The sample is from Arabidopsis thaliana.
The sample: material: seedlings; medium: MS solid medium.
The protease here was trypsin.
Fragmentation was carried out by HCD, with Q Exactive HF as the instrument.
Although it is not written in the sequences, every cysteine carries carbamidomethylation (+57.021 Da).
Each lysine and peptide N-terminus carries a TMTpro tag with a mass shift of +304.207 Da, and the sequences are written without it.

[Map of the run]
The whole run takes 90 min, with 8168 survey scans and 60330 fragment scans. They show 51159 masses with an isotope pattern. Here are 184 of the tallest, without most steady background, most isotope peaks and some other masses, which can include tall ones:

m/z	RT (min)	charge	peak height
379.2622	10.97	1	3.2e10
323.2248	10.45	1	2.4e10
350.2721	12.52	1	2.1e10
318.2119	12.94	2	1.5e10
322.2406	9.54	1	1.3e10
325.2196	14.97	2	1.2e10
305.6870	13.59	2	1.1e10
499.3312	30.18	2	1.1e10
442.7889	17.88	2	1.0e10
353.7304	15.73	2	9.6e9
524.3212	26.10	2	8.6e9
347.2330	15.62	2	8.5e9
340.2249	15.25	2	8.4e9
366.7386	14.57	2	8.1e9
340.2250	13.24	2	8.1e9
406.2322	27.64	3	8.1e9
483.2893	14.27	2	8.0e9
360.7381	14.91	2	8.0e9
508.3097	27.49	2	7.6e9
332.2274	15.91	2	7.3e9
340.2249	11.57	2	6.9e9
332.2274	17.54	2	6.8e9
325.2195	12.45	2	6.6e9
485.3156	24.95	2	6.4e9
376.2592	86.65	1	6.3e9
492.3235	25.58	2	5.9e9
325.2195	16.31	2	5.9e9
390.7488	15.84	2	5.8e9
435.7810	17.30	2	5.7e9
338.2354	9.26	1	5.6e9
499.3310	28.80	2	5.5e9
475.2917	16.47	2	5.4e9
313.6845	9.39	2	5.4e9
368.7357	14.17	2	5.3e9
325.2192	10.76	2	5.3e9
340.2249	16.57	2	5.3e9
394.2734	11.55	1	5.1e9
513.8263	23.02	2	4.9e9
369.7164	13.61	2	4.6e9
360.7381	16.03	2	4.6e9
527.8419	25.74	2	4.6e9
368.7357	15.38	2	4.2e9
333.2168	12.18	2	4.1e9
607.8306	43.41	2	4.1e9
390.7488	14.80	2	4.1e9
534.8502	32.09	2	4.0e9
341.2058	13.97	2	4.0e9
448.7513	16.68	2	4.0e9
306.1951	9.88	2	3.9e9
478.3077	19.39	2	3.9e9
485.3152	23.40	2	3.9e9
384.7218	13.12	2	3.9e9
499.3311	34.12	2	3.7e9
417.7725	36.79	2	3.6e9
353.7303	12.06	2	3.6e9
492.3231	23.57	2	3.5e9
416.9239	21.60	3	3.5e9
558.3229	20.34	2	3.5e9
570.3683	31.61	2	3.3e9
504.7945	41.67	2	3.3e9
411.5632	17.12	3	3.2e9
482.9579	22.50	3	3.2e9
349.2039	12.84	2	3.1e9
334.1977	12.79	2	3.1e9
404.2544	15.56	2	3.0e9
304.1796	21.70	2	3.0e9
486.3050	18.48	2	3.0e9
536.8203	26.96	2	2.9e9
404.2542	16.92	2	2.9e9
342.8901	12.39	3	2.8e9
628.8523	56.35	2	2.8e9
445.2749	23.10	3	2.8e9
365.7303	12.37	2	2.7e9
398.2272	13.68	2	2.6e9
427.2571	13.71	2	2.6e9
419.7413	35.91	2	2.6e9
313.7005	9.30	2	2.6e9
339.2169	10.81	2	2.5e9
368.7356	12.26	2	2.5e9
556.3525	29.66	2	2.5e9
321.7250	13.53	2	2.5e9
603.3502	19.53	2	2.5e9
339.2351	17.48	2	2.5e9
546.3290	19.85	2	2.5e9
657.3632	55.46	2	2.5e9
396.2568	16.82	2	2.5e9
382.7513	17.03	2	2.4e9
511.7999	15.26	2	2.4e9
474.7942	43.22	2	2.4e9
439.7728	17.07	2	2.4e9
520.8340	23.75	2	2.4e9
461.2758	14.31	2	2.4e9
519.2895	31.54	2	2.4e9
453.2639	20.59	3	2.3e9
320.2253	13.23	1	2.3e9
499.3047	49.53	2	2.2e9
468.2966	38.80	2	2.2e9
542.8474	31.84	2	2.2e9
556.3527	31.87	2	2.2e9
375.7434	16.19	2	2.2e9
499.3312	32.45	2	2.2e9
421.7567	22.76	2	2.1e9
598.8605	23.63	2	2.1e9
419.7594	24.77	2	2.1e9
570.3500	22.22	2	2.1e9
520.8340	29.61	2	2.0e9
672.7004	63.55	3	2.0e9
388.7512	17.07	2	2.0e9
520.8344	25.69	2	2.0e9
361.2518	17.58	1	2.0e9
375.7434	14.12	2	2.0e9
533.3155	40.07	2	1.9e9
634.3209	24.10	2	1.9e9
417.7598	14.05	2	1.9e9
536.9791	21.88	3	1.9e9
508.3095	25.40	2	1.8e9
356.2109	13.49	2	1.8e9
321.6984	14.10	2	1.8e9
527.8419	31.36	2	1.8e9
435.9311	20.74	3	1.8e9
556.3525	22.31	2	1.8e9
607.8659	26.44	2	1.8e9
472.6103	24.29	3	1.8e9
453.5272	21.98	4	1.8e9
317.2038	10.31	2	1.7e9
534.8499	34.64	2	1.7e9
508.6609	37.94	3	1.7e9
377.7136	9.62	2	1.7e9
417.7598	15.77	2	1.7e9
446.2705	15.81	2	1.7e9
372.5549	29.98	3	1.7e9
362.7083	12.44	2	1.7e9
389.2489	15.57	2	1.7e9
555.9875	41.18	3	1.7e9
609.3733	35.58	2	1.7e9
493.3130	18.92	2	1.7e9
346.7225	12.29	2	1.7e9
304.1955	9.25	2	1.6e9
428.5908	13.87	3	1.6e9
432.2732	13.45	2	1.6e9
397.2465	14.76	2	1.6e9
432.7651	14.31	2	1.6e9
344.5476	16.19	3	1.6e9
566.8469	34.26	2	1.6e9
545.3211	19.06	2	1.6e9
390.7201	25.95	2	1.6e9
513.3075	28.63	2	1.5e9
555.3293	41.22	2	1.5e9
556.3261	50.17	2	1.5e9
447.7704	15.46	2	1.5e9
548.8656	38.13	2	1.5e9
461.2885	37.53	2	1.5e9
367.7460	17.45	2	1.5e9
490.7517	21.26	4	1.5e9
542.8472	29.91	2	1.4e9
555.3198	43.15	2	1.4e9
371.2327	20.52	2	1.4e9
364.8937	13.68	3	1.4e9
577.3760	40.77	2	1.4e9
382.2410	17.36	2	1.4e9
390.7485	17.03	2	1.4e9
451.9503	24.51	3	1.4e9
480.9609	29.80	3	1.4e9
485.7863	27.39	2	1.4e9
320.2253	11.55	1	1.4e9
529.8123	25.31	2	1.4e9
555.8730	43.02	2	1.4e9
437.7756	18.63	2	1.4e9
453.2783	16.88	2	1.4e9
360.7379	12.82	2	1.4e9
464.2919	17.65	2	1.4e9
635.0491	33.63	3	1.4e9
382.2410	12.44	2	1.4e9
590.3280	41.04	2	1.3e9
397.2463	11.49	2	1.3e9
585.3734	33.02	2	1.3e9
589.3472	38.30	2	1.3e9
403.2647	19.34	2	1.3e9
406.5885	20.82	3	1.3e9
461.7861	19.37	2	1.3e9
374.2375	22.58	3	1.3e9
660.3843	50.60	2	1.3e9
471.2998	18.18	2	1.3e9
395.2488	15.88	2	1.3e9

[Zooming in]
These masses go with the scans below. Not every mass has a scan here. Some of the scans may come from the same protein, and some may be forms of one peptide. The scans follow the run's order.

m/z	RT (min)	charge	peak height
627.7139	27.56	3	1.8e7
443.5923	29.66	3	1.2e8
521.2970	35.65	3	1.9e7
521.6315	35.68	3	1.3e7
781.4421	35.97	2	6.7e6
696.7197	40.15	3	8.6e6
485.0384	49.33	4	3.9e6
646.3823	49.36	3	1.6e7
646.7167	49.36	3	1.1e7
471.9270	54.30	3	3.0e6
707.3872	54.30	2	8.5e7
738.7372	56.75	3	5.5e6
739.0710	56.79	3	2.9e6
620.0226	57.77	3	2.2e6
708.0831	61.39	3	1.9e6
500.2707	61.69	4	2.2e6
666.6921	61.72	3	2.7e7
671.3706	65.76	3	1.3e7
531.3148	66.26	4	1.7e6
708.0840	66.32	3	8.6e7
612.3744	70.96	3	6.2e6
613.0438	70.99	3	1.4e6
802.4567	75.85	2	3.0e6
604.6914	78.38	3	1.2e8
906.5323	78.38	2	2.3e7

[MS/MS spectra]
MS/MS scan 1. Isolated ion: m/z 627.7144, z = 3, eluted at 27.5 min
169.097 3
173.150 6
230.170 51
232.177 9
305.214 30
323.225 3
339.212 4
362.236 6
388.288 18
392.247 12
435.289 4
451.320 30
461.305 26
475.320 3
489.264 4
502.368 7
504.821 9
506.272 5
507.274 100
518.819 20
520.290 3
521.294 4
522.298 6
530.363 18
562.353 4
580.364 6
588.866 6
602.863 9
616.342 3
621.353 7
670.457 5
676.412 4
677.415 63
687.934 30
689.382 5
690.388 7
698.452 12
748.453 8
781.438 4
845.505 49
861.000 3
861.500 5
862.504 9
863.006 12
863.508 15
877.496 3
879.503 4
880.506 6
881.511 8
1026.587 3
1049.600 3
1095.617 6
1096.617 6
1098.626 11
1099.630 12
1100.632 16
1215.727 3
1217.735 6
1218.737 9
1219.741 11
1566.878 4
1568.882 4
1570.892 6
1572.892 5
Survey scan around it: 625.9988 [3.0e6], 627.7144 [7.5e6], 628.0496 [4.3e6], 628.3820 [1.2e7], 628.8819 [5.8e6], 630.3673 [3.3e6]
Rank 1: SDPKPAPEK
Confidence: almost certain, 99%
Other candidates: nothing close
Annotated peaks: [(451.320, "y1 +K"), (580.364, "y2 +E"), (677.415, "y3 +P"), (339.212, "y3++"), (748.453, "y4 +A"), (845.505, "y5 +P"), (687.934, "y7++ +PK"), (392.247, "b1 +S"), (507.274, "b2 +D"), (518.819, "b4++ +PK"), (602.863, "b6++ +PA"), (562.353, "y2-H2O"), (489.264, "b2-H2O"), (169.097, "int(PA)"), (502.368, "int(PK-CO)"), (530.363, "int(PK)"), (698.452, "int(PKPA)"), (305.214, "whole tag")]

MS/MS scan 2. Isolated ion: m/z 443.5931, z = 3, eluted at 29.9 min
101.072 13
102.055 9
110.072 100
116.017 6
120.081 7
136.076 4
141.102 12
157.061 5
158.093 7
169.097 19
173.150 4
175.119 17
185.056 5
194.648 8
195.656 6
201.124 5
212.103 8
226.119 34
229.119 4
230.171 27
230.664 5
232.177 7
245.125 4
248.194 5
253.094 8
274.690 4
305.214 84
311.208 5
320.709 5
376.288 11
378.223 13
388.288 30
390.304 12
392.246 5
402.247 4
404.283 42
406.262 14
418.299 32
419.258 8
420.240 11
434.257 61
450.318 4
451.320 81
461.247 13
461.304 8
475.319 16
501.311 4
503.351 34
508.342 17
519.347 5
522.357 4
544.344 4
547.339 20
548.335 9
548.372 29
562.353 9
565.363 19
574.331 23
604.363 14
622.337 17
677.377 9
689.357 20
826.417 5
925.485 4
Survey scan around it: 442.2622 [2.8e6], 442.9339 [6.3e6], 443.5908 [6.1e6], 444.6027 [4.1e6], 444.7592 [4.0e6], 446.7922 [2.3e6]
Rank 1: VVHDLAQSR
Confidence: almost certain, 99%
Other candidates: nothing close
Annotated peaks: [(175.119, "y1 +R"), (461.247, "y4 +AQS"), (574.331, "y5 +L"), (689.357, "y6 +D"), (826.417, "y7 +H"), (925.485, "y8 +V"), (404.283, "b1 +V"), (503.351, "b2 +V"), (320.709, "b3++ +H"), (378.223, "b4++ +D"), (158.093, "y1-NH3"), (245.125, "y2-NH3"), (376.288, "a1"), (101.072, "immonium Q"), (110.072, "immonium H"), (305.214, "whole tag")]

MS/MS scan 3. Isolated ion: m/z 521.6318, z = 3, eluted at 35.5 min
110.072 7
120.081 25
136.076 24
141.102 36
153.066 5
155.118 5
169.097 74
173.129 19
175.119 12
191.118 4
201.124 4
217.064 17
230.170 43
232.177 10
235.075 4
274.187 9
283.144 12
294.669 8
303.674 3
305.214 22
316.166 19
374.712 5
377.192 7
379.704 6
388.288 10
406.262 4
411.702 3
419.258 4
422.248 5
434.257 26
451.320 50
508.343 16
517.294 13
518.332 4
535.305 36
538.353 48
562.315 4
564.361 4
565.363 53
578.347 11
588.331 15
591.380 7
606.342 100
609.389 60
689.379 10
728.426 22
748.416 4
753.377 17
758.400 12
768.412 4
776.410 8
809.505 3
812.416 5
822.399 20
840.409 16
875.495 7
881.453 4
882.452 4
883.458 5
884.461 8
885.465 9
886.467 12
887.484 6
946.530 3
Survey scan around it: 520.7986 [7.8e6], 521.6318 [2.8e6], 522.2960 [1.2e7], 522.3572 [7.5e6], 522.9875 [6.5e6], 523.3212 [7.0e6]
Rank 1: ETAM(+15.99)SIASK selected as M+1
Confidence: almost certain, 99%
Other candidates: nothing close
Annotated peaks: [(451.320, "y1 +K"), (538.353, "y2 +S"), (609.389, "y3 +A"), (809.505, "y5 +SI"), (434.257, "b1 +E"), (535.305, "b2 +T"), (606.342, "b3 +A"), (753.377, "b4 +M(+15.99)"), (840.409, "b5 +S"), (591.380, "y3-H2O"), (517.294, "b2-H2O"), (588.331, "b3-H2O"), (689.379, "b4-CH4SO"), (776.410, "b5-CH4SO"), (822.399, "b5-H2O"), (406.262, "a1"), (578.347, "a3"), (812.416, "a5"), (173.129, "int(SI-CO)"), (201.124, "int(SI)"), (217.064, "int(M(+15.99)S-H2O)"), (235.075, "int(M(+15.99)S)"), (305.214, "whole tag")]

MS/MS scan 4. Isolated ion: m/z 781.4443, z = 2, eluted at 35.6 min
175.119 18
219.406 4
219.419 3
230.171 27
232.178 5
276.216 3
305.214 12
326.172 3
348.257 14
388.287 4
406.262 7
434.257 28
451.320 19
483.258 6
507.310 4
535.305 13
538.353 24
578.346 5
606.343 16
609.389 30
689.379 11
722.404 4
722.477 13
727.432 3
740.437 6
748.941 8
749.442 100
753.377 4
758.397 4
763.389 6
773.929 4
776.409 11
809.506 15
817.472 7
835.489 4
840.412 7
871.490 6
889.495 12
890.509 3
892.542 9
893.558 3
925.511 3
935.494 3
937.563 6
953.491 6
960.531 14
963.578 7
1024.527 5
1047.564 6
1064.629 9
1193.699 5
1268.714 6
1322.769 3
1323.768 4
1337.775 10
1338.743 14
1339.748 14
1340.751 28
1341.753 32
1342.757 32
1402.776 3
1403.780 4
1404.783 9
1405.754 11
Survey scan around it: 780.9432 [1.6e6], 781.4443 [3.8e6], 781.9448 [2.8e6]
Rank 1: ETAM(+15.99)SIASK
Confidence: almost certain, 99%
Other candidates: nothing close
Annotated peaks: [(451.320, "y1 +K"), (538.353, "y2 +S"), (609.389, "y3 +A"), (722.477, "y4 +I"), (809.506, "y5 +S"), (434.257, "b1 +E"), (535.305, "b2 +T"), (606.343, "b3 +A"), (753.377, "b4 +M(+15.99)"), (840.412, "b5 +S"), (953.491, "b6 +I"), (1024.527, "b7 +A"), (892.542, "y6-CH4SO"), (963.578, "y7-CH4SO"), (1064.629, "y8-CH4SO"), (689.379, "b4-CH4SO"), (776.409, "b5-CH4SO"), (889.495, "b6-CH4SO"), (960.531, "b7-CH4SO"), (1047.564, "b8-CH4SO"), (406.262, "a1"), (507.310, "a2"), (578.346, "a3"), (749.442, "prec-CH4SO++"), (305.214, "whole tag")]

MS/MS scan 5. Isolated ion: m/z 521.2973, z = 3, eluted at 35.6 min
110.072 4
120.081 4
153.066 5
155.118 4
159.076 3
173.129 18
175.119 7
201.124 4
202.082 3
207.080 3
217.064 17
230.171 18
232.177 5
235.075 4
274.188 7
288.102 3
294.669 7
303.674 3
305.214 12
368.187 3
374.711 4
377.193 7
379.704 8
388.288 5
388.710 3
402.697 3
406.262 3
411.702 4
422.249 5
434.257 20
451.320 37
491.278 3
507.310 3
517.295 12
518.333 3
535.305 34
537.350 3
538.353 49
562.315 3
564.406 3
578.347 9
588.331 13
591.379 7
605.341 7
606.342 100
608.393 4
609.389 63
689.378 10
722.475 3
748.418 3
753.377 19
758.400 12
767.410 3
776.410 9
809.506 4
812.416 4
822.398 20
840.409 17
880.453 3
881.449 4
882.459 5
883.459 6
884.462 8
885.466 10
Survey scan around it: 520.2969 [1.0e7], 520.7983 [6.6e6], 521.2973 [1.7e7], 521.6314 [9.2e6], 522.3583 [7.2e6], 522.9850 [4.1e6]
The same neutral mass as scan 4, in a different charge state and at about the same time. The peaks in common include that scan's b3, b4, b5, y1, y2, y3, y4 and y5.
Rank 1: ETAM(+15.99)SIASK
Confidence: almost certain, 99%
Other candidates: nothing close
Annotated peaks: [(451.320, "y1 +K"), (538.353, "y2 +S"), (609.389, "y3 +A"), (722.475, "y4 +I"), (809.506, "y5 +S"), (434.257, "b1 +E"), (535.305, "b2 +T"), (606.342, "b3 +A"), (753.377, "b4 +M(+15.99)"), (840.409, "b5 +S"), (591.379, "y3-H2O"), (517.295, "b2-H2O"), (588.331, "b3-H2O"), (689.378, "b4-CH4SO"), (776.410, "b5-CH4SO"), (822.398, "b5-H2O"), (406.262, "a1"), (507.310, "a2"), (578.347, "a3"), (812.416, "a5"), (159.076, "int(AS)"), (173.129, "int(SI-CO)"), (201.124, "int(SI)"), (207.080, "int(M(+15.99)S-CO)"), (217.064, "int(M(+15.99)S-H2O)"), (235.075, "int(M(+15.99)S)"), (305.214, "whole tag")]

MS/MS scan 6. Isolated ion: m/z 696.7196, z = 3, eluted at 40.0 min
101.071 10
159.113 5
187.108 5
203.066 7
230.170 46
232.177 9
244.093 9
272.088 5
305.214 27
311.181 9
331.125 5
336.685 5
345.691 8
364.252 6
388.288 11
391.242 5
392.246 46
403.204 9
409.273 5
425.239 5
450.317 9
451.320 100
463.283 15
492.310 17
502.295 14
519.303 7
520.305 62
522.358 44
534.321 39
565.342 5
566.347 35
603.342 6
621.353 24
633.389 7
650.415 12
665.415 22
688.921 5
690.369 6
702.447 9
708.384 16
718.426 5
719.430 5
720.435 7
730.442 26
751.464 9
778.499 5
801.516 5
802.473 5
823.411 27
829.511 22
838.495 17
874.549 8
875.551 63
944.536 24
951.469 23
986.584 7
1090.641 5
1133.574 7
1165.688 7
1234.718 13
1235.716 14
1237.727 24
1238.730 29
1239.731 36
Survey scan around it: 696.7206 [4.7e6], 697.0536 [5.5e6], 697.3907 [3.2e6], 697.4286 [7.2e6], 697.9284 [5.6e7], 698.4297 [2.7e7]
Rank 1: SAASSDQLSVSTQAK
Confidence: almost certain, 99%
Other candidates: nothing close
Annotated peaks: [(451.320, "y1 +K"), (522.358, "y2 +A"), (650.415, "y3 +Q"), (751.464, "y4 +T"), (838.495, "y5 +S"), (392.246, "b1 +S"), (463.283, "b2 +A"), (534.321, "b3 +A"), (621.353, "b4 +S"), (708.384, "b5 +S"), (823.411, "b6 +D"), (951.469, "b7 +Q"), (633.389, "y3-NH3"), (603.342, "b4-H2O"), (690.369, "b5-H2O"), (1133.574, "b9-H2O"), (364.252, "a1"), (331.125, "int(SDQ)"), (101.071, "immonium Q"), (305.214, "whole tag")]

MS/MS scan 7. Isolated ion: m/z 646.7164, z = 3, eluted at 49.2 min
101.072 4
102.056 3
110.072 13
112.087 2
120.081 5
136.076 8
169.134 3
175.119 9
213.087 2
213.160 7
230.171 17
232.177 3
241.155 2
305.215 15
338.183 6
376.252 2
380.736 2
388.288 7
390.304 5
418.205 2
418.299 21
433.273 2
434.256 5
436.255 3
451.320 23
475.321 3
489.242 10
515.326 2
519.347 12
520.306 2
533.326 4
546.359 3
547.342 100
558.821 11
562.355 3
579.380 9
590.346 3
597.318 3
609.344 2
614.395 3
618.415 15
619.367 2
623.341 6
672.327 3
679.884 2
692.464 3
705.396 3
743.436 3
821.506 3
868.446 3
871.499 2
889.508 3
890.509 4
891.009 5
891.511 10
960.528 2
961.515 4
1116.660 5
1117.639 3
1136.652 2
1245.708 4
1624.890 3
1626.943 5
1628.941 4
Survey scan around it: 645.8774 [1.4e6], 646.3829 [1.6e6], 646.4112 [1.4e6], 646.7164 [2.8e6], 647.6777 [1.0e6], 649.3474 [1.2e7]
Rank 1: ARVEQLDELQK selected as M+1
Confidence: almost certain, 99%
Other candidates: nothing close
Annotated peaks: [(451.320, "y1 +K"), (579.380, "y2 +Q"), (692.464, "y3 +L"), (821.506, "y4 +E"), (376.252, "b1 +A"), (380.736, "b4++ +RVE"), (558.821, "b7++ +QLD"), (623.341, "b8++ +E"), (679.884, "b9++ +L"), (562.355, "y2-NH3"), (515.326, "b2-NH3"), (614.395, "b3-NH3"), (743.436, "b4-NH3"), (871.499, "b5-NH3"), (436.255, "b5-NH3++"), (101.072, "immonium Q"), (102.056, "immonium E"), (112.087, "immonium R-NH3"), (305.215, "whole tag")]

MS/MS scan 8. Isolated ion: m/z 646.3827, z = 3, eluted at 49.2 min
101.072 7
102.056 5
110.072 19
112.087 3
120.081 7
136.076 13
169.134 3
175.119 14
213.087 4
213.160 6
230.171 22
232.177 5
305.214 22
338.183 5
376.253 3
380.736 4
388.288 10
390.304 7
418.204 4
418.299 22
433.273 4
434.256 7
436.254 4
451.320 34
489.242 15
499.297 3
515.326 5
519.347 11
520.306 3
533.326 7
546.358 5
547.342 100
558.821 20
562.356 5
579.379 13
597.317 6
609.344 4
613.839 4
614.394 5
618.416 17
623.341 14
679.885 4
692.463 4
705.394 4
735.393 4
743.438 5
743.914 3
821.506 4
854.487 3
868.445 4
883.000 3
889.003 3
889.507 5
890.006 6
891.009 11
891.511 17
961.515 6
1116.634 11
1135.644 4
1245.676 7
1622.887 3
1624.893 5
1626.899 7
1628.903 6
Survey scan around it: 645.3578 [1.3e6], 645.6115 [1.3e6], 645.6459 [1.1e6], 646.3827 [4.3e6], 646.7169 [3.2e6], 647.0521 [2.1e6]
Rank 1: ARVEQLDELQK
Confidence: almost certain, 99%
Other candidates: nothing close
Annotated peaks: [(451.320, "y1 +K"), (579.379, "y2 +Q"), (692.463, "y3 +L"), (821.506, "y4 +E"), (376.253, "b1 +A"), (380.736, "b4++ +RVE"), (1116.634, "b7 +QLD"), (558.821, "b7++"), (1245.676, "b8 +E"), (623.341, "b8++"), (679.885, "b9++ +L"), (743.914, "b10++ +Q"), (562.356, "y2-NH3"), (515.326, "b2-NH3"), (614.394, "b3-NH3"), (743.438, "b4-NH3"), (436.254, "b5-NH3++"), (101.072, "immonium Q"), (102.056, "immonium E"), (112.087, "immonium R-NH3"), (305.214, "whole tag")]

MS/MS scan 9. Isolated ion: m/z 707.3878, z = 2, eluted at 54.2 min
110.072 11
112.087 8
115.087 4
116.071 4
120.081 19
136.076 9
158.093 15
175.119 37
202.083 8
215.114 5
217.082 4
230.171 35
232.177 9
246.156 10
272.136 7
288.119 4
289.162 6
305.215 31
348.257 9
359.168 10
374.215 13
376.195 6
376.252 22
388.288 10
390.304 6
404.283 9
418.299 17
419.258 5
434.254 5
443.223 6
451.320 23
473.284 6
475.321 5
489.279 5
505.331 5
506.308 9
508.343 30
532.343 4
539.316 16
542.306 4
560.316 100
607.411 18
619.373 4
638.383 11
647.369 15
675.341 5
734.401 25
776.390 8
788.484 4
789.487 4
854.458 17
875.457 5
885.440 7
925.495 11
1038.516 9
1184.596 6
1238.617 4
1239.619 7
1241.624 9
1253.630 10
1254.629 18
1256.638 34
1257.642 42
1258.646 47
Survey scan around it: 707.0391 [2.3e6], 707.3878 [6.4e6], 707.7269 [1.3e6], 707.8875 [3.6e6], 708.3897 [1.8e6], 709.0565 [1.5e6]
Rank 1: AYVTDALSGGR
Confidence: almost certain, 99%
Other candidates: nothing close
Annotated peaks: [(175.119, "y1 +R"), (289.162, "y3 +GG"), (376.195, "y4 +S"), (489.279, "y5 +L"), (560.316, "y6 +A"), (675.341, "y7 +D"), (776.390, "y8 +T"), (875.457, "y9 +V"), (1038.516, "y10 +Y"), (376.252, "b1 +A"), (539.316, "b2 +Y"), (638.383, "b3 +V"), (854.458, "b5 +TD"), (925.495, "b6 +A"), (158.093, "y1-NH3"), (215.114, "y2-NH3"), (272.136, "y3-NH3"), (359.168, "y4-NH3"), (542.306, "y6-H2O"), (348.257, "a1"), (202.083, "int(SGG)"), (288.119, "int(TDA)"), (112.087, "immonium R-NH3"), (136.076, "immonium Y"), (305.215, "whole tag")]

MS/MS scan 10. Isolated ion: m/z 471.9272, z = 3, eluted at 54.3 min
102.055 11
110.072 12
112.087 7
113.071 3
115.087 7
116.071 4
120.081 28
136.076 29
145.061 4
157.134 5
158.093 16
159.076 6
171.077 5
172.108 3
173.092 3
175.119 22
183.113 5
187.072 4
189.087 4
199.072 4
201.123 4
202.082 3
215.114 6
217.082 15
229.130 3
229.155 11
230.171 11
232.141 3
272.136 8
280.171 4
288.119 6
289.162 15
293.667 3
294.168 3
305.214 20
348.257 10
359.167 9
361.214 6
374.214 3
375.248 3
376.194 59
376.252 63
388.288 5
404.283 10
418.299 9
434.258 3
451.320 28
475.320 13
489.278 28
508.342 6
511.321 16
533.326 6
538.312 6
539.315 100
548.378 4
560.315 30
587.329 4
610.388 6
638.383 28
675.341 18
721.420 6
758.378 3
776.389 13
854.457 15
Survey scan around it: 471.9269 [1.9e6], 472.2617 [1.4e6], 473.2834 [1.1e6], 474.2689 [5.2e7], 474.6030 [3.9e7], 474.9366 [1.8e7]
The same neutral mass as scan 9, in a different charge state and at about the same time. Shared peaks include scan 9's b5, y1, y3, y4, y5, y6, y7 and y8.
Rank 1: AYVTDALSGGR
Confidence: almost certain, 99%
Other candidates: nothing close
Annotated peaks: [(175.119, "y1 +R"), (232.141, "y2 +G"), (289.162, "y3 +G"), (376.194, "y4 +S"), (489.278, "y5 +L"), (560.315, "y6 +A"), (675.341, "y7 +D"), (776.389, "y8 +T"), (376.252, "b1 +A"), (539.315, "b2 +Y"), (638.383, "b3 +V"), (854.457, "b5 +TD"), (158.093, "y1-NH3"), (215.114, "y2-NH3"), (272.136, "y3-NH3"), (359.167, "y4-NH3"), (758.378, "y8-H2O"), (721.420, "b4-H2O"), (348.257, "a1"), (511.321, "a2"), (610.388, "a3"), (145.061, "int(SG)"), (159.076, "int(DA-CO)"), (183.113, "int(VT-H2O)"), (187.072, "int(DA)"), (189.087, "int(TD-CO)"), (199.072, "int(TD-H2O)"), (201.123, "int(VT)"), (202.082, "int(SGG)"), (217.082, "int(TD)"), (288.119, "int(TDA)"), (112.087, "immonium R-NH3"), (136.076, "immonium Y"), (305.214, "whole tag")]

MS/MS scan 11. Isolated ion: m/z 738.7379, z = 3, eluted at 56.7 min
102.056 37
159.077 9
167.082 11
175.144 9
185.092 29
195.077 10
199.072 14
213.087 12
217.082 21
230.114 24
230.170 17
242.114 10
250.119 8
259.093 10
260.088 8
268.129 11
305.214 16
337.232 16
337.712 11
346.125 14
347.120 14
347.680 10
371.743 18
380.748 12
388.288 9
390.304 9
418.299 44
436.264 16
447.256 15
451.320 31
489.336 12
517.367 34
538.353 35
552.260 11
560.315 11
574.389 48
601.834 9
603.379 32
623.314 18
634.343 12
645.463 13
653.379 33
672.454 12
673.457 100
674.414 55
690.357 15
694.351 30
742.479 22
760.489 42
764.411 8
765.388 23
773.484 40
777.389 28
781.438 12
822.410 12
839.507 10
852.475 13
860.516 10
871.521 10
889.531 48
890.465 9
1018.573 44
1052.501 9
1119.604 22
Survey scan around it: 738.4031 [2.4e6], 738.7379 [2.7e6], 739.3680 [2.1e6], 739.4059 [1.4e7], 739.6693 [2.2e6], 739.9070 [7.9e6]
Rank 1: LANAVSSGDLEAQDSK selected as M+1
Confidence: almost certain, 99%
Other candidates: nothing close
Annotated peaks: [(451.320, "y1 +K"), (538.353, "y2 +S"), (653.379, "y3 +D"), (781.438, "y4 +Q"), (852.475, "y5 +A"), (418.299, "b1 +L"), (489.336, "b2 +A"), (603.379, "b3 +N"), (674.414, "b4 +A"), (773.484, "b5 +V"), (860.516, "b6 +S"), (1119.604, "b9 +SGD"), (764.411, "y4-NH3"), (390.304, "a1"), (260.088, "int(SGD)"), (347.120, "int(SSGD)"), (102.056, "immonium E"), (305.214, "whole tag")]

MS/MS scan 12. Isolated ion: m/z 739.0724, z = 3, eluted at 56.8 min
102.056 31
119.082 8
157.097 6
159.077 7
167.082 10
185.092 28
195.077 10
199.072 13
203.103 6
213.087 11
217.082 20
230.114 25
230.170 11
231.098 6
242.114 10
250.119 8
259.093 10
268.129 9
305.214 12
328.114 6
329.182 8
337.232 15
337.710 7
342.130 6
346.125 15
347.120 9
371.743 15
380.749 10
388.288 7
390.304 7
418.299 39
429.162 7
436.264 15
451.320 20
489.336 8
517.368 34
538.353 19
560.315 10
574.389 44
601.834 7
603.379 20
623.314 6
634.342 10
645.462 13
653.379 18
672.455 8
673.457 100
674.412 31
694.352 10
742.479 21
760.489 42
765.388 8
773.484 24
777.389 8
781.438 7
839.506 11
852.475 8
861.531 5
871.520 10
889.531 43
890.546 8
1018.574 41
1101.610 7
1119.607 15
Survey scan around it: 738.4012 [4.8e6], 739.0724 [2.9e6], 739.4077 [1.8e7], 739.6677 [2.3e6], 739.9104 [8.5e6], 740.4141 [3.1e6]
Rank 1: LANAVSSGDLEAQDSK selected as M+2
Confidence: almost certain, 99%
Other candidates: nothing close
Annotated peaks: [(451.320, "y1 +K"), (538.353, "y2 +S"), (653.379, "y3 +D"), (781.438, "y4 +Q"), (852.475, "y5 +A"), (418.299, "b1 +L"), (489.336, "b2 +A"), (603.379, "b3 +N"), (674.412, "b4 +A"), (773.484, "b5 +V"), (1119.607, "b9"), (390.304, "a1"), (347.120, "int(SSGD)"), (102.056, "immonium E"), (305.214, "whole tag")]

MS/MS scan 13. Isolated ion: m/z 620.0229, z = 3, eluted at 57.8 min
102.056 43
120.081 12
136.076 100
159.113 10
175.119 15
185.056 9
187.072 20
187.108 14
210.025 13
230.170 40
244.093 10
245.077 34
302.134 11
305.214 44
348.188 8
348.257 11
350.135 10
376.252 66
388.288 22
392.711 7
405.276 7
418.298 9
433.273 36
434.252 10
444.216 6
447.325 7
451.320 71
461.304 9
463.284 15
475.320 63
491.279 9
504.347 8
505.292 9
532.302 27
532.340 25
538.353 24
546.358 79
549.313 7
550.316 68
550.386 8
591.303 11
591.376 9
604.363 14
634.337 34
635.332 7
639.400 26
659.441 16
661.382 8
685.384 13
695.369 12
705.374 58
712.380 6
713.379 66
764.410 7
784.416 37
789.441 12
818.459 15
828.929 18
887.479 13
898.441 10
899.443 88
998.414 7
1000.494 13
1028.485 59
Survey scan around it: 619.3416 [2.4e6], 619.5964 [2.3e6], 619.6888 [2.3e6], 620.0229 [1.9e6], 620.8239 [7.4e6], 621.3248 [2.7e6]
Rank 1: EAEAISVDVTSK selected as M+1
Confidence: almost certain, 99%
Other candidates: nothing close
Annotated peaks: [(451.320, "y1 +K"), (538.353, "y2 +S"), (639.400, "y3 +T"), (505.292, "b2 +EA"), (634.337, "b3 +E"), (705.374, "b4 +A"), (818.459, "b5 +I"), (887.479, "b6-H2O"), (102.056, "immonium E"), (305.214, "whole tag")]

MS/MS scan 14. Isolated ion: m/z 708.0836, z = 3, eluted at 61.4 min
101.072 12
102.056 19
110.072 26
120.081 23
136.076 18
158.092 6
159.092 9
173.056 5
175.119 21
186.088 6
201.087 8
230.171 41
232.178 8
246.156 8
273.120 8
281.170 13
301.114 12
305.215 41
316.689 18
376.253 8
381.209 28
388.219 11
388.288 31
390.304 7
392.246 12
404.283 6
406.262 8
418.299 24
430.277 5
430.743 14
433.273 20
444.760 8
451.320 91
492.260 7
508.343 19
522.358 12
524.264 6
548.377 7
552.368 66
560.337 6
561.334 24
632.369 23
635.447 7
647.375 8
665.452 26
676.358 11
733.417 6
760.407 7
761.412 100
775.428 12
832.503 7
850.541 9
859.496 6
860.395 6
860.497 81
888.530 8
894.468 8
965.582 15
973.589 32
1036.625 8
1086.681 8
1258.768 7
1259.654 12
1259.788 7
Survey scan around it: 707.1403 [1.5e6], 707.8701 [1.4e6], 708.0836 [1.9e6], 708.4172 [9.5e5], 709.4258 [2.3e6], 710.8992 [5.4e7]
Rank 1: QQAEVILADGQLTK
Confidence: almost certain, 99%
Other candidates: nothing close
Annotated peaks: [(451.320, "y1 +K"), (552.368, "y2 +T"), (665.452, "y3 +L"), (433.273, "b1 +Q"), (561.334, "b2 +Q"), (632.369, "b3 +A"), (761.412, "b4 +E"), (733.417, "a4"), (301.114, "int(DGQ)"), (101.072, "immonium Q"), (102.056, "immonium E"), (305.215, "whole tag")]

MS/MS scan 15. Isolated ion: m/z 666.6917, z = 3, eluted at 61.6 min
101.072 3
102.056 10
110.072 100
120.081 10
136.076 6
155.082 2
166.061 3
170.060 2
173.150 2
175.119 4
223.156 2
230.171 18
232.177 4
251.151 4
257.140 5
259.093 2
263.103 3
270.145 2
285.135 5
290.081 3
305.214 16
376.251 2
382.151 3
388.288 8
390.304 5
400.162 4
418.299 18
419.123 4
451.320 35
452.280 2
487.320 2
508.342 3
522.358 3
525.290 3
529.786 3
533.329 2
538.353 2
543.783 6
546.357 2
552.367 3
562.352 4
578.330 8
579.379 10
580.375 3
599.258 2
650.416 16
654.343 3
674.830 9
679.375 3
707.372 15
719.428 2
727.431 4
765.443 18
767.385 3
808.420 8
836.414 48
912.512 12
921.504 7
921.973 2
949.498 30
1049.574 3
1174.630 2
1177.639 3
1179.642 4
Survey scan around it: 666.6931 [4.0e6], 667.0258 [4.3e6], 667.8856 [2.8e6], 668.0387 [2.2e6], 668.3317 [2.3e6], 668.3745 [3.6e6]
Rank 1: LCEELHFDAQK
Confidence: almost certain, 99%
Other candidates: nothing close
Annotated peaks: [(451.320, "y1 +K"), (579.379, "y2 +Q"), (650.416, "y3 +A"), (765.443, "y4 +D"), (912.512, "y5 +F"), (1049.574, "y6 +H"), (525.290, "y6++"), (418.299, "b1 +L"), (578.330, "b2 +C"), (707.372, "b3 +E"), (836.414, "b4 +E"), (949.498, "b5 +L"), (543.783, "b6++ +H"), (674.830, "b8++ +FD"), (562.352, "y2-NH3"), (390.304, "a1"), (679.375, "a3"), (808.420, "a4"), (921.504, "a5"), (223.156, "int(LH-CO)"), (251.151, "int(LH)"), (257.140, "int(HF-CO)"), (259.093, "int(EE)"), (263.103, "int(FD)"), (285.135, "int(HF)"), (290.081, "int(CE)"), (400.162, "int(HFD)"), (419.123, "int(CEE)"), (101.072, "immonium Q"), (102.056, "immonium E"), (110.072, "immonium H"), (120.081, "immonium F"), (305.214, "whole tag")]

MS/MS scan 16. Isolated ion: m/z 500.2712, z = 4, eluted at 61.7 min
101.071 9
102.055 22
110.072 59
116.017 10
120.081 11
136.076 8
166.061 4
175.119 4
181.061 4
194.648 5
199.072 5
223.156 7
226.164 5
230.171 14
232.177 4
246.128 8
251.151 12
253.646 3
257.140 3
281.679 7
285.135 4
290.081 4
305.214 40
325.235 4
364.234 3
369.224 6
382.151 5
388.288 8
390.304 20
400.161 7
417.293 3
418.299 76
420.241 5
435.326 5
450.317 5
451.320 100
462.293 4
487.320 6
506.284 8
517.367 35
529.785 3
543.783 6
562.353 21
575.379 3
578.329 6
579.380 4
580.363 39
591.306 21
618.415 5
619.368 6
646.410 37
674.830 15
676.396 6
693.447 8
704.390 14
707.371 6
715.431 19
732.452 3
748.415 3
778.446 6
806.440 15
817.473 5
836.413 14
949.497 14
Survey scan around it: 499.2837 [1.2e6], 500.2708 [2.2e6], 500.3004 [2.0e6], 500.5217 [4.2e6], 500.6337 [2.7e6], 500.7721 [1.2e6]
Same neutral mass as scan 15, in a different charge state and at about the same time. Recurring here: that scan's b2, b3, b4, b5, b6++, b8++, y1 and y2.
Rank 1: LCEELHFDAQK
Confidence: almost certain, 99%
Other candidates: nothing close
Annotated peaks: [(451.320, "y1 +K"), (226.164, "y1++"), (579.380, "y2 +Q"), (418.299, "b1 +L"), (578.329, "b2 +C"), (707.371, "b3 +E"), (836.413, "b4 +E"), (949.497, "b5 +L"), (543.783, "b6++ +H"), (674.830, "b8++ +FD"), (562.353, "y2-NH3"), (281.679, "y2-NH3++"), (748.415, "y4-NH3"), (390.304, "a1"), (223.156, "int(LH-CO)"), (251.151, "int(LH)"), (257.140, "int(HF-CO)"), (285.135, "int(HF)"), (290.081, "int(CE)"), (400.161, "int(HFD)"), (101.071, "immonium Q"), (102.055, "immonium E"), (110.072, "immonium H"), (120.081, "immonium F"), (305.214, "whole tag")]

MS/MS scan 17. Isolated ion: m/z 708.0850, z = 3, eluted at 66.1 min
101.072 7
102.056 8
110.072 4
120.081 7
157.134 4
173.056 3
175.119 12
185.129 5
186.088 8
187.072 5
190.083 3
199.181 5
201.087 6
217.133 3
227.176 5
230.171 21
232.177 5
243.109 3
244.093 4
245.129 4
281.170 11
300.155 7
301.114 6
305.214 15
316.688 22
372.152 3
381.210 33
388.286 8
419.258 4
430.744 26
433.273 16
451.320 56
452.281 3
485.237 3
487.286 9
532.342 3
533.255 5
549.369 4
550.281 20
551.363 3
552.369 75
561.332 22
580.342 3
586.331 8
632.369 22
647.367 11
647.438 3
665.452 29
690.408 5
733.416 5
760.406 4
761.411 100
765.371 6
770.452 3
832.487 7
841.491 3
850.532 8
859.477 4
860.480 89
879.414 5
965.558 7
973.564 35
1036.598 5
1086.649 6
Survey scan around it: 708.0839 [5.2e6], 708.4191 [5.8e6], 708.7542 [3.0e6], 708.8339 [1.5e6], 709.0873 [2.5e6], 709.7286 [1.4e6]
Same precursor as scan 14, but 5 min later. Recurring here: scan 14's b1, b2, b3, b4, y1, y2 and y3.
Rank 1: QQAEVILADGQLTK
Confidence: almost certain, 99%
Other candidates: nothing close
Annotated peaks: [(451.320, "y1 +K"), (552.369, "y2 +T"), (665.452, "y3 +L"), (850.532, "y5 +GQ"), (965.558, "y6 +D"), (1036.598, "y7 +A"), (433.273, "b1 +Q"), (561.332, "b2 +Q"), (632.369, "b3 +A"), (761.411, "b4 +E"), (860.480, "b5 +V"), (973.564, "b6 +I"), (1086.649, "b7 +L"), (647.438, "y3-H2O"), (733.416, "a4"), (832.487, "a5"), (157.134, "int(LA-CO)"), (173.056, "int(DG)"), (185.129, "int(LA)"), (186.088, "int(GQ)"), (187.072, "int(AD)"), (199.181, "int(IL-CO)"), (201.087, "int(AE)"), (227.176, "int(IL)"), (244.093, "int(ADG)"), (300.155, "int(AEV)"), (301.114, "int(DGQ)"), (372.152, "int(ADGQ)"), (101.072, "immonium Q"), (102.056, "immonium E"), (305.214, "whole tag")]

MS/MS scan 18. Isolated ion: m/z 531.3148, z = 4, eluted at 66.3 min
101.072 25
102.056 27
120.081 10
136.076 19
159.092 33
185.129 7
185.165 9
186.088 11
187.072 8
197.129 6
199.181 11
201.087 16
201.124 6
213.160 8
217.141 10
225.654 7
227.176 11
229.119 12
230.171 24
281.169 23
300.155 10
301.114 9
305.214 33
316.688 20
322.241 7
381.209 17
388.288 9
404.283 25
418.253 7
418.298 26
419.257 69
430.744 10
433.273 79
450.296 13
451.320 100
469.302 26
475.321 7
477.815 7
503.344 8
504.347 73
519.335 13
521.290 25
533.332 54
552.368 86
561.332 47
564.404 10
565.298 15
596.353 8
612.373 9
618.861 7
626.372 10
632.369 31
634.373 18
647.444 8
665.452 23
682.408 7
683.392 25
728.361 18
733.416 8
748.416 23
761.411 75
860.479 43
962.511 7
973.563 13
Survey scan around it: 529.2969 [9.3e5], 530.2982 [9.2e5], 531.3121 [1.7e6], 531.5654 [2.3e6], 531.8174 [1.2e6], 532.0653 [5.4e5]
Same neutral mass as scan 14, in a different charge state, but 5 min later. The peaks in common include scan 14's b1, b2, b3, b4, y1, y2 and y3.
Rank 1: QQAEVILADGQLTK
Confidence: almost certain, 99%
Other candidates: nothing close
Annotated peaks: [(451.320, "y1 +K"), (552.368, "y2 +T"), (665.452, "y3 +L"), (433.273, "b1 +Q"), (561.332, "b2 +Q"), (632.369, "b3 +A"), (761.411, "b4 +E"), (860.479, "b5 +V"), (973.563, "b6 +I"), (647.444, "y3-H2O"), (533.332, "a2"), (733.416, "a4"), (300.155, "int(AEV)"), (301.114, "int(DGQ)"), (101.072, "immonium Q"), (102.056, "immonium E"), (305.214, "whole tag")]

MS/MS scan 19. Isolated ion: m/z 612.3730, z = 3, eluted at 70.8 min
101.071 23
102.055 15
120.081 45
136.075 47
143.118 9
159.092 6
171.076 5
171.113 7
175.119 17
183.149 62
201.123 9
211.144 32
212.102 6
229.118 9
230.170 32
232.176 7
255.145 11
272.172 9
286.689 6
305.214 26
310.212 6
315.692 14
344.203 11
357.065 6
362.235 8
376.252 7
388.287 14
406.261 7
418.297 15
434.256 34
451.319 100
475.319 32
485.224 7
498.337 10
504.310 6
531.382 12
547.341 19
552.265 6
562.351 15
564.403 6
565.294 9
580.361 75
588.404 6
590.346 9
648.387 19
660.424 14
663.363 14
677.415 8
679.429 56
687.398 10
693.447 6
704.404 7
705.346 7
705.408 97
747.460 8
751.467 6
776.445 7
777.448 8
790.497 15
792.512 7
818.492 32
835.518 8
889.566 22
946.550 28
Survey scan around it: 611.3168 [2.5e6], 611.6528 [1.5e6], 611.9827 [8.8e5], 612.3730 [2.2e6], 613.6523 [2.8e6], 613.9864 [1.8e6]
Rank 1: ELTGLQPIVEK
Confidence: highly likely, 90%
Other candidates: nothing close
Annotated peaks: [(451.319, "y1 +K"), (580.361, "y2 +E"), (679.429, "y3 +V"), (792.512, "y4 +I"), (889.566, "y5 +P"), (434.256, "b1 +E"), (547.341, "b2 +L"), (648.387, "b3 +T"), (705.408, "b4 +G"), (818.492, "b5 +L"), (946.550, "b6 +Q"), (562.351, "y2-H2O"), (687.398, "b4-H2O"), (406.261, "a1"), (677.415, "a4"), (790.497, "a5"), (143.118, "int(GL-CO)"), (171.113, "int(GL)"), (183.149, "int(PI-CO)"), (201.123, "int(VE-CO)"), (211.144, "int(PI)"), (229.118, "int(VE)"), (310.212, "int(PIV)"), (101.071, "immonium Q"), (102.055, "immonium E"), (305.214, "whole tag")]

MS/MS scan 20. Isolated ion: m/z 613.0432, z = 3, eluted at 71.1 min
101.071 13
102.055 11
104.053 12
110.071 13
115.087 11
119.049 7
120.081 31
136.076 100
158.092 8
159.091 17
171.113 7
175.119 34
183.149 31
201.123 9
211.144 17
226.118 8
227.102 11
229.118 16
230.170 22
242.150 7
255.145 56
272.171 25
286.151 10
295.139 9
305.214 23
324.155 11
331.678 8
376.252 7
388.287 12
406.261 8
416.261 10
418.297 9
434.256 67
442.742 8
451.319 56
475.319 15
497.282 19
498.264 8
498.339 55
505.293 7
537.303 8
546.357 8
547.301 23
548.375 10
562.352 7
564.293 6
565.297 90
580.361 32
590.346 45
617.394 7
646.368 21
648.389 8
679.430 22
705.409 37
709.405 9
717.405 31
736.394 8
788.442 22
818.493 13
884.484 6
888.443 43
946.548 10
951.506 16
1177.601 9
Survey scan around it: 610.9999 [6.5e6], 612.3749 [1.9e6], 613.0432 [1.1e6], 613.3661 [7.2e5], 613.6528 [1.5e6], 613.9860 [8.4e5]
Rank 1: ELTGLQPIVEK selected as M+2
Confidence: almost certain, 99%
Other candidates: nothing close
Annotated peaks: [(451.319, "y1 +K"), (580.361, "y2 +E"), (679.430, "y3 +V"), (434.256, "b1 +E"), (648.389, "b3 +LT"), (705.409, "b4 +G"), (818.493, "b5 +L"), (946.548, "b6 +Q"), (562.352, "y2-H2O"), (406.261, "a1"), (101.071, "immonium Q"), (102.055, "immonium E"), (305.214, "whole tag")]

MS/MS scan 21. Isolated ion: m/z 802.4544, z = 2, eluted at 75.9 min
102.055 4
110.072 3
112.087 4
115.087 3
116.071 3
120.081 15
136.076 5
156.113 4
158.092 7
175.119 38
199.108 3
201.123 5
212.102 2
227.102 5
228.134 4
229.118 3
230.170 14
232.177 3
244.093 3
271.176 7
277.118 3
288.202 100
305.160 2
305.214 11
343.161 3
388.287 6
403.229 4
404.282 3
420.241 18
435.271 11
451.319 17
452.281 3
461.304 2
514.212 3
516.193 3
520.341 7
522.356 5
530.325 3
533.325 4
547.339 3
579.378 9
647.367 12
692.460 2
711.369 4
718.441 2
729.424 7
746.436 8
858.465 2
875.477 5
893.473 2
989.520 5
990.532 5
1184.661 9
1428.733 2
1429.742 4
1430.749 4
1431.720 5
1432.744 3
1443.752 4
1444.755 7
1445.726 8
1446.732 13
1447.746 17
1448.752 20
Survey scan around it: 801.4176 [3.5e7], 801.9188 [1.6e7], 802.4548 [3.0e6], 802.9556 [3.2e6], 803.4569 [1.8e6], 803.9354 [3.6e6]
Rank 1: DINVENLVDLR
Confidence: almost certain, 99%
Other candidates: nothing close
Annotated peaks: [(175.119, "y1 +R"), (288.202, "y2 +L"), (403.229, "y3 +D"), (729.424, "y6 +NLV"), (858.465, "y7 +E"), (1184.661, "y10 +INV"), (420.241, "b1 +D"), (533.325, "b2 +I"), (647.367, "b3 +N"), (746.436, "b4 +V"), (875.477, "b5 +E"), (989.520, "b6 +N"), (158.092, "y1-NH3"), (271.176, "y2-NH3"), (718.441, "a4"), (201.123, "int(VE-CO)"), (228.134, "int(IN)"), (229.118, "int(VE)"), (244.093, "int(EN)"), (343.161, "int(NVE)"), (102.055, "immonium E"), (112.087, "immonium R-NH3"), (305.214, "whole tag"), (990.532, "b6 M+1")]

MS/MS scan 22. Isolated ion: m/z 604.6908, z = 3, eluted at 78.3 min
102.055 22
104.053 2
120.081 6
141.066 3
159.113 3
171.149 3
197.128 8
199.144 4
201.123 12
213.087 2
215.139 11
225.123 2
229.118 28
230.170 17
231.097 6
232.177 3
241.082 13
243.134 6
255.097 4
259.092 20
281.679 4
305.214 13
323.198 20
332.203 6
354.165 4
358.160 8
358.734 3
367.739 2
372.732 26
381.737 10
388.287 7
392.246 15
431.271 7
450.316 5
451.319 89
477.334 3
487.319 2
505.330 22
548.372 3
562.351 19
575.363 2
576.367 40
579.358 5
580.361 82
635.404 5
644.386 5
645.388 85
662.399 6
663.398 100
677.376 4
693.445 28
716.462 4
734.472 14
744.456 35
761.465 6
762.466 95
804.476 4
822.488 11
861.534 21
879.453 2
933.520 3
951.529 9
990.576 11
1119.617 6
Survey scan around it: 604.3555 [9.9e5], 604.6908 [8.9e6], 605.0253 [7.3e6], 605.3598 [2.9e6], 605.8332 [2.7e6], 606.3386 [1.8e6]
Rank 1: SLASVVEELEK
Confidence: almost certain, 99%
Other candidates: nothing close
Annotated peaks: [(451.319, "y1 +K"), (580.361, "y2 +E"), (693.445, "y3 +L"), (822.488, "y4 +E"), (951.529, "y5 +E"), (392.246, "b1 +S"), (505.330, "b2 +L"), (576.367, "b3 +A"), (663.398, "b4 +S"), (762.466, "b5 +V"), (861.534, "b6 +V"), (990.576, "b7 +E"), (1119.617, "b8 +E"), (562.351, "y2-H2O"), (281.679, "y2-H2O++"), (804.476, "y4-H2O"), (933.520, "y5-H2O"), (487.319, "b2-H2O"), (645.388, "b4-H2O"), (744.456, "b5-H2O"), (477.334, "a2"), (548.372, "a3"), (635.404, "a4"), (734.472, "a5"), (171.149, "int(VV-CO)"), (199.144, "int(VV)"), (201.123, "int(VE-CO)"), (215.139, "int(EL-CO)"), (225.123, "int(EL-H2O)"), (229.118, "int(VE)"), (231.097, "int(EE-CO)"), (241.082, "int(EE-H2O)"), (243.134, "int(EL)"), (259.092, "int(EE)"), (358.160, "int(VEE)"), (102.055, "immonium E"), (305.214, "whole tag")]

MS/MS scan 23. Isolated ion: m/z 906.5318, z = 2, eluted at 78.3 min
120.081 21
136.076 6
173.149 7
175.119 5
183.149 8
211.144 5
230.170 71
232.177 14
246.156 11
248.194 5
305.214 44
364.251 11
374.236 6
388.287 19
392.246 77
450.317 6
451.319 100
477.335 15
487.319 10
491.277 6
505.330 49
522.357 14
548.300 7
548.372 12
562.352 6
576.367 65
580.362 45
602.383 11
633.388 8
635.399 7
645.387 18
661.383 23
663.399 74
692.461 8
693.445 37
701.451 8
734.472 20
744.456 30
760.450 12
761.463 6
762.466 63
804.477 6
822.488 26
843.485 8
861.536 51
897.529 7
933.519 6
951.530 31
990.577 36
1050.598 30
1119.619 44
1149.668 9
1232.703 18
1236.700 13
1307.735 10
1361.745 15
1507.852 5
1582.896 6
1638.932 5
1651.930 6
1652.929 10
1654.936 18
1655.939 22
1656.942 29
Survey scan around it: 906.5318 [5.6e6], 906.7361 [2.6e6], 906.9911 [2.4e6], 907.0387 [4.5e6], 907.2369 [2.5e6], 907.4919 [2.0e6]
The same neutral mass as scan 22, in a different charge state and at about the same time. The peaks in common include scan 22's b6, b7, b8, y1, y2, y3, y4 and y5.
Rank 1: SLASVVEELEK
Confidence: almost certain, 99%
Other candidates: nothing close
Annotated peaks: [(451.319, "y1 +K"), (580.362, "y2 +E"), (693.445, "y3 +L"), (822.488, "y4 +E"), (951.530, "y5 +E"), (1050.598, "y6 +V"), (1149.668, "y7 +V"), (1236.700, "y8 +S"), (1307.735, "y9 +A"), (392.246, "b1 +S"), (505.330, "b2 +L"), (576.367, "b3 +A"), (663.399, "b4 +S"), (762.466, "b5 +V"), (861.536, "b6 +V"), (990.577, "b7 +E"), (1119.619, "b8 +E"), (1232.703, "b9 +L"), (1361.745, "b10 +E"), (562.352, "y2-H2O"), (804.477, "y4-H2O"), (933.519, "y5-H2O"), (487.319, "b2-H2O"), (645.387, "b4-H2O"), (744.456, "b5-H2O"), (364.251, "a1"), (477.335, "a2"), (548.372, "a3"), (734.472, "a5"), (897.529, "prec-H2O++"), (305.214, "whole tag")]
Probably co-isolated: ADGLVTLTPSQDQEASSEVLPINFDGLAK, charge 4, m/z 906.74; its peaks: b2 491.277, y2 522.357, b3 548.300, b4 661.383, y4 692.461, b5 760.450

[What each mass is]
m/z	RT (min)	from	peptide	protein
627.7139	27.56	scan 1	SDPKPAPEK	TIC110
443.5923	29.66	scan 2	VVHDLAQSR	TIC110
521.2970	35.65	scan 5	ETAM(+15.99)SIASK	TIC110
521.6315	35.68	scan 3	ETAM(+15.99)SIASK selected as M+1	TIC110
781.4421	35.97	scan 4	ETAM(+15.99)SIASK	TIC110
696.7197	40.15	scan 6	SAASSDQLSVSTQAK	TIC110
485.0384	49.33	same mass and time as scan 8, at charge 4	ARVEQLDELQK	TIC110
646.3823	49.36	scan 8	ARVEQLDELQK	TIC110
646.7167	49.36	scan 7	ARVEQLDELQK selected as M+1	TIC110
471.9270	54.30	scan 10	AYVTDALSGGR	TIC110
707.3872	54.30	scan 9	AYVTDALSGGR	TIC110
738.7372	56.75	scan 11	LANAVSSGDLEAQDSK selected as M+1	TIC110
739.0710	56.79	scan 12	LANAVSSGDLEAQDSK selected as M+2	TIC110
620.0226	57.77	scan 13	EAEAISVDVTSK selected as M+1	TIC110
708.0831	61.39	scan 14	QQAEVILADGQLTK	TIC110
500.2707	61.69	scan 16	LCEELHFDAQK	TIC110
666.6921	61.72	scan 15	LCEELHFDAQK	TIC110
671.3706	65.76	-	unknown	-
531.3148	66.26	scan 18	QQAEVILADGQLTK	TIC110
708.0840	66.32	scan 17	QQAEVILADGQLTK	TIC110
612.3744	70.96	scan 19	ELTGLQPIVEK	TIC110
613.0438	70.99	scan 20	ELTGLQPIVEK selected as M+2	TIC110
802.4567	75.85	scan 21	DINVENLVDLR	TIC110
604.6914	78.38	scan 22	SLASVVEELEK	TIC110
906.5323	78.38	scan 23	SLASVVEELEK	TIC110

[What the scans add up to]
- Scans 1, 2, 3, 4, 5, 6, 7, 8, 9, 10, 11, 12, 13, 14, 15, 16, 17, 18, 19, 20, 21, 22 and 23: 13 peptides of Protein TIC110, chloroplastic (TIC110, Q8LPR9). These scans cover residues 52-66, 76-86, 315-325, 370-380, 429-439, 461-472, 478-493, 500-510, 601-609, 782-806, 906-914 and 971-979 of its 1016 residues.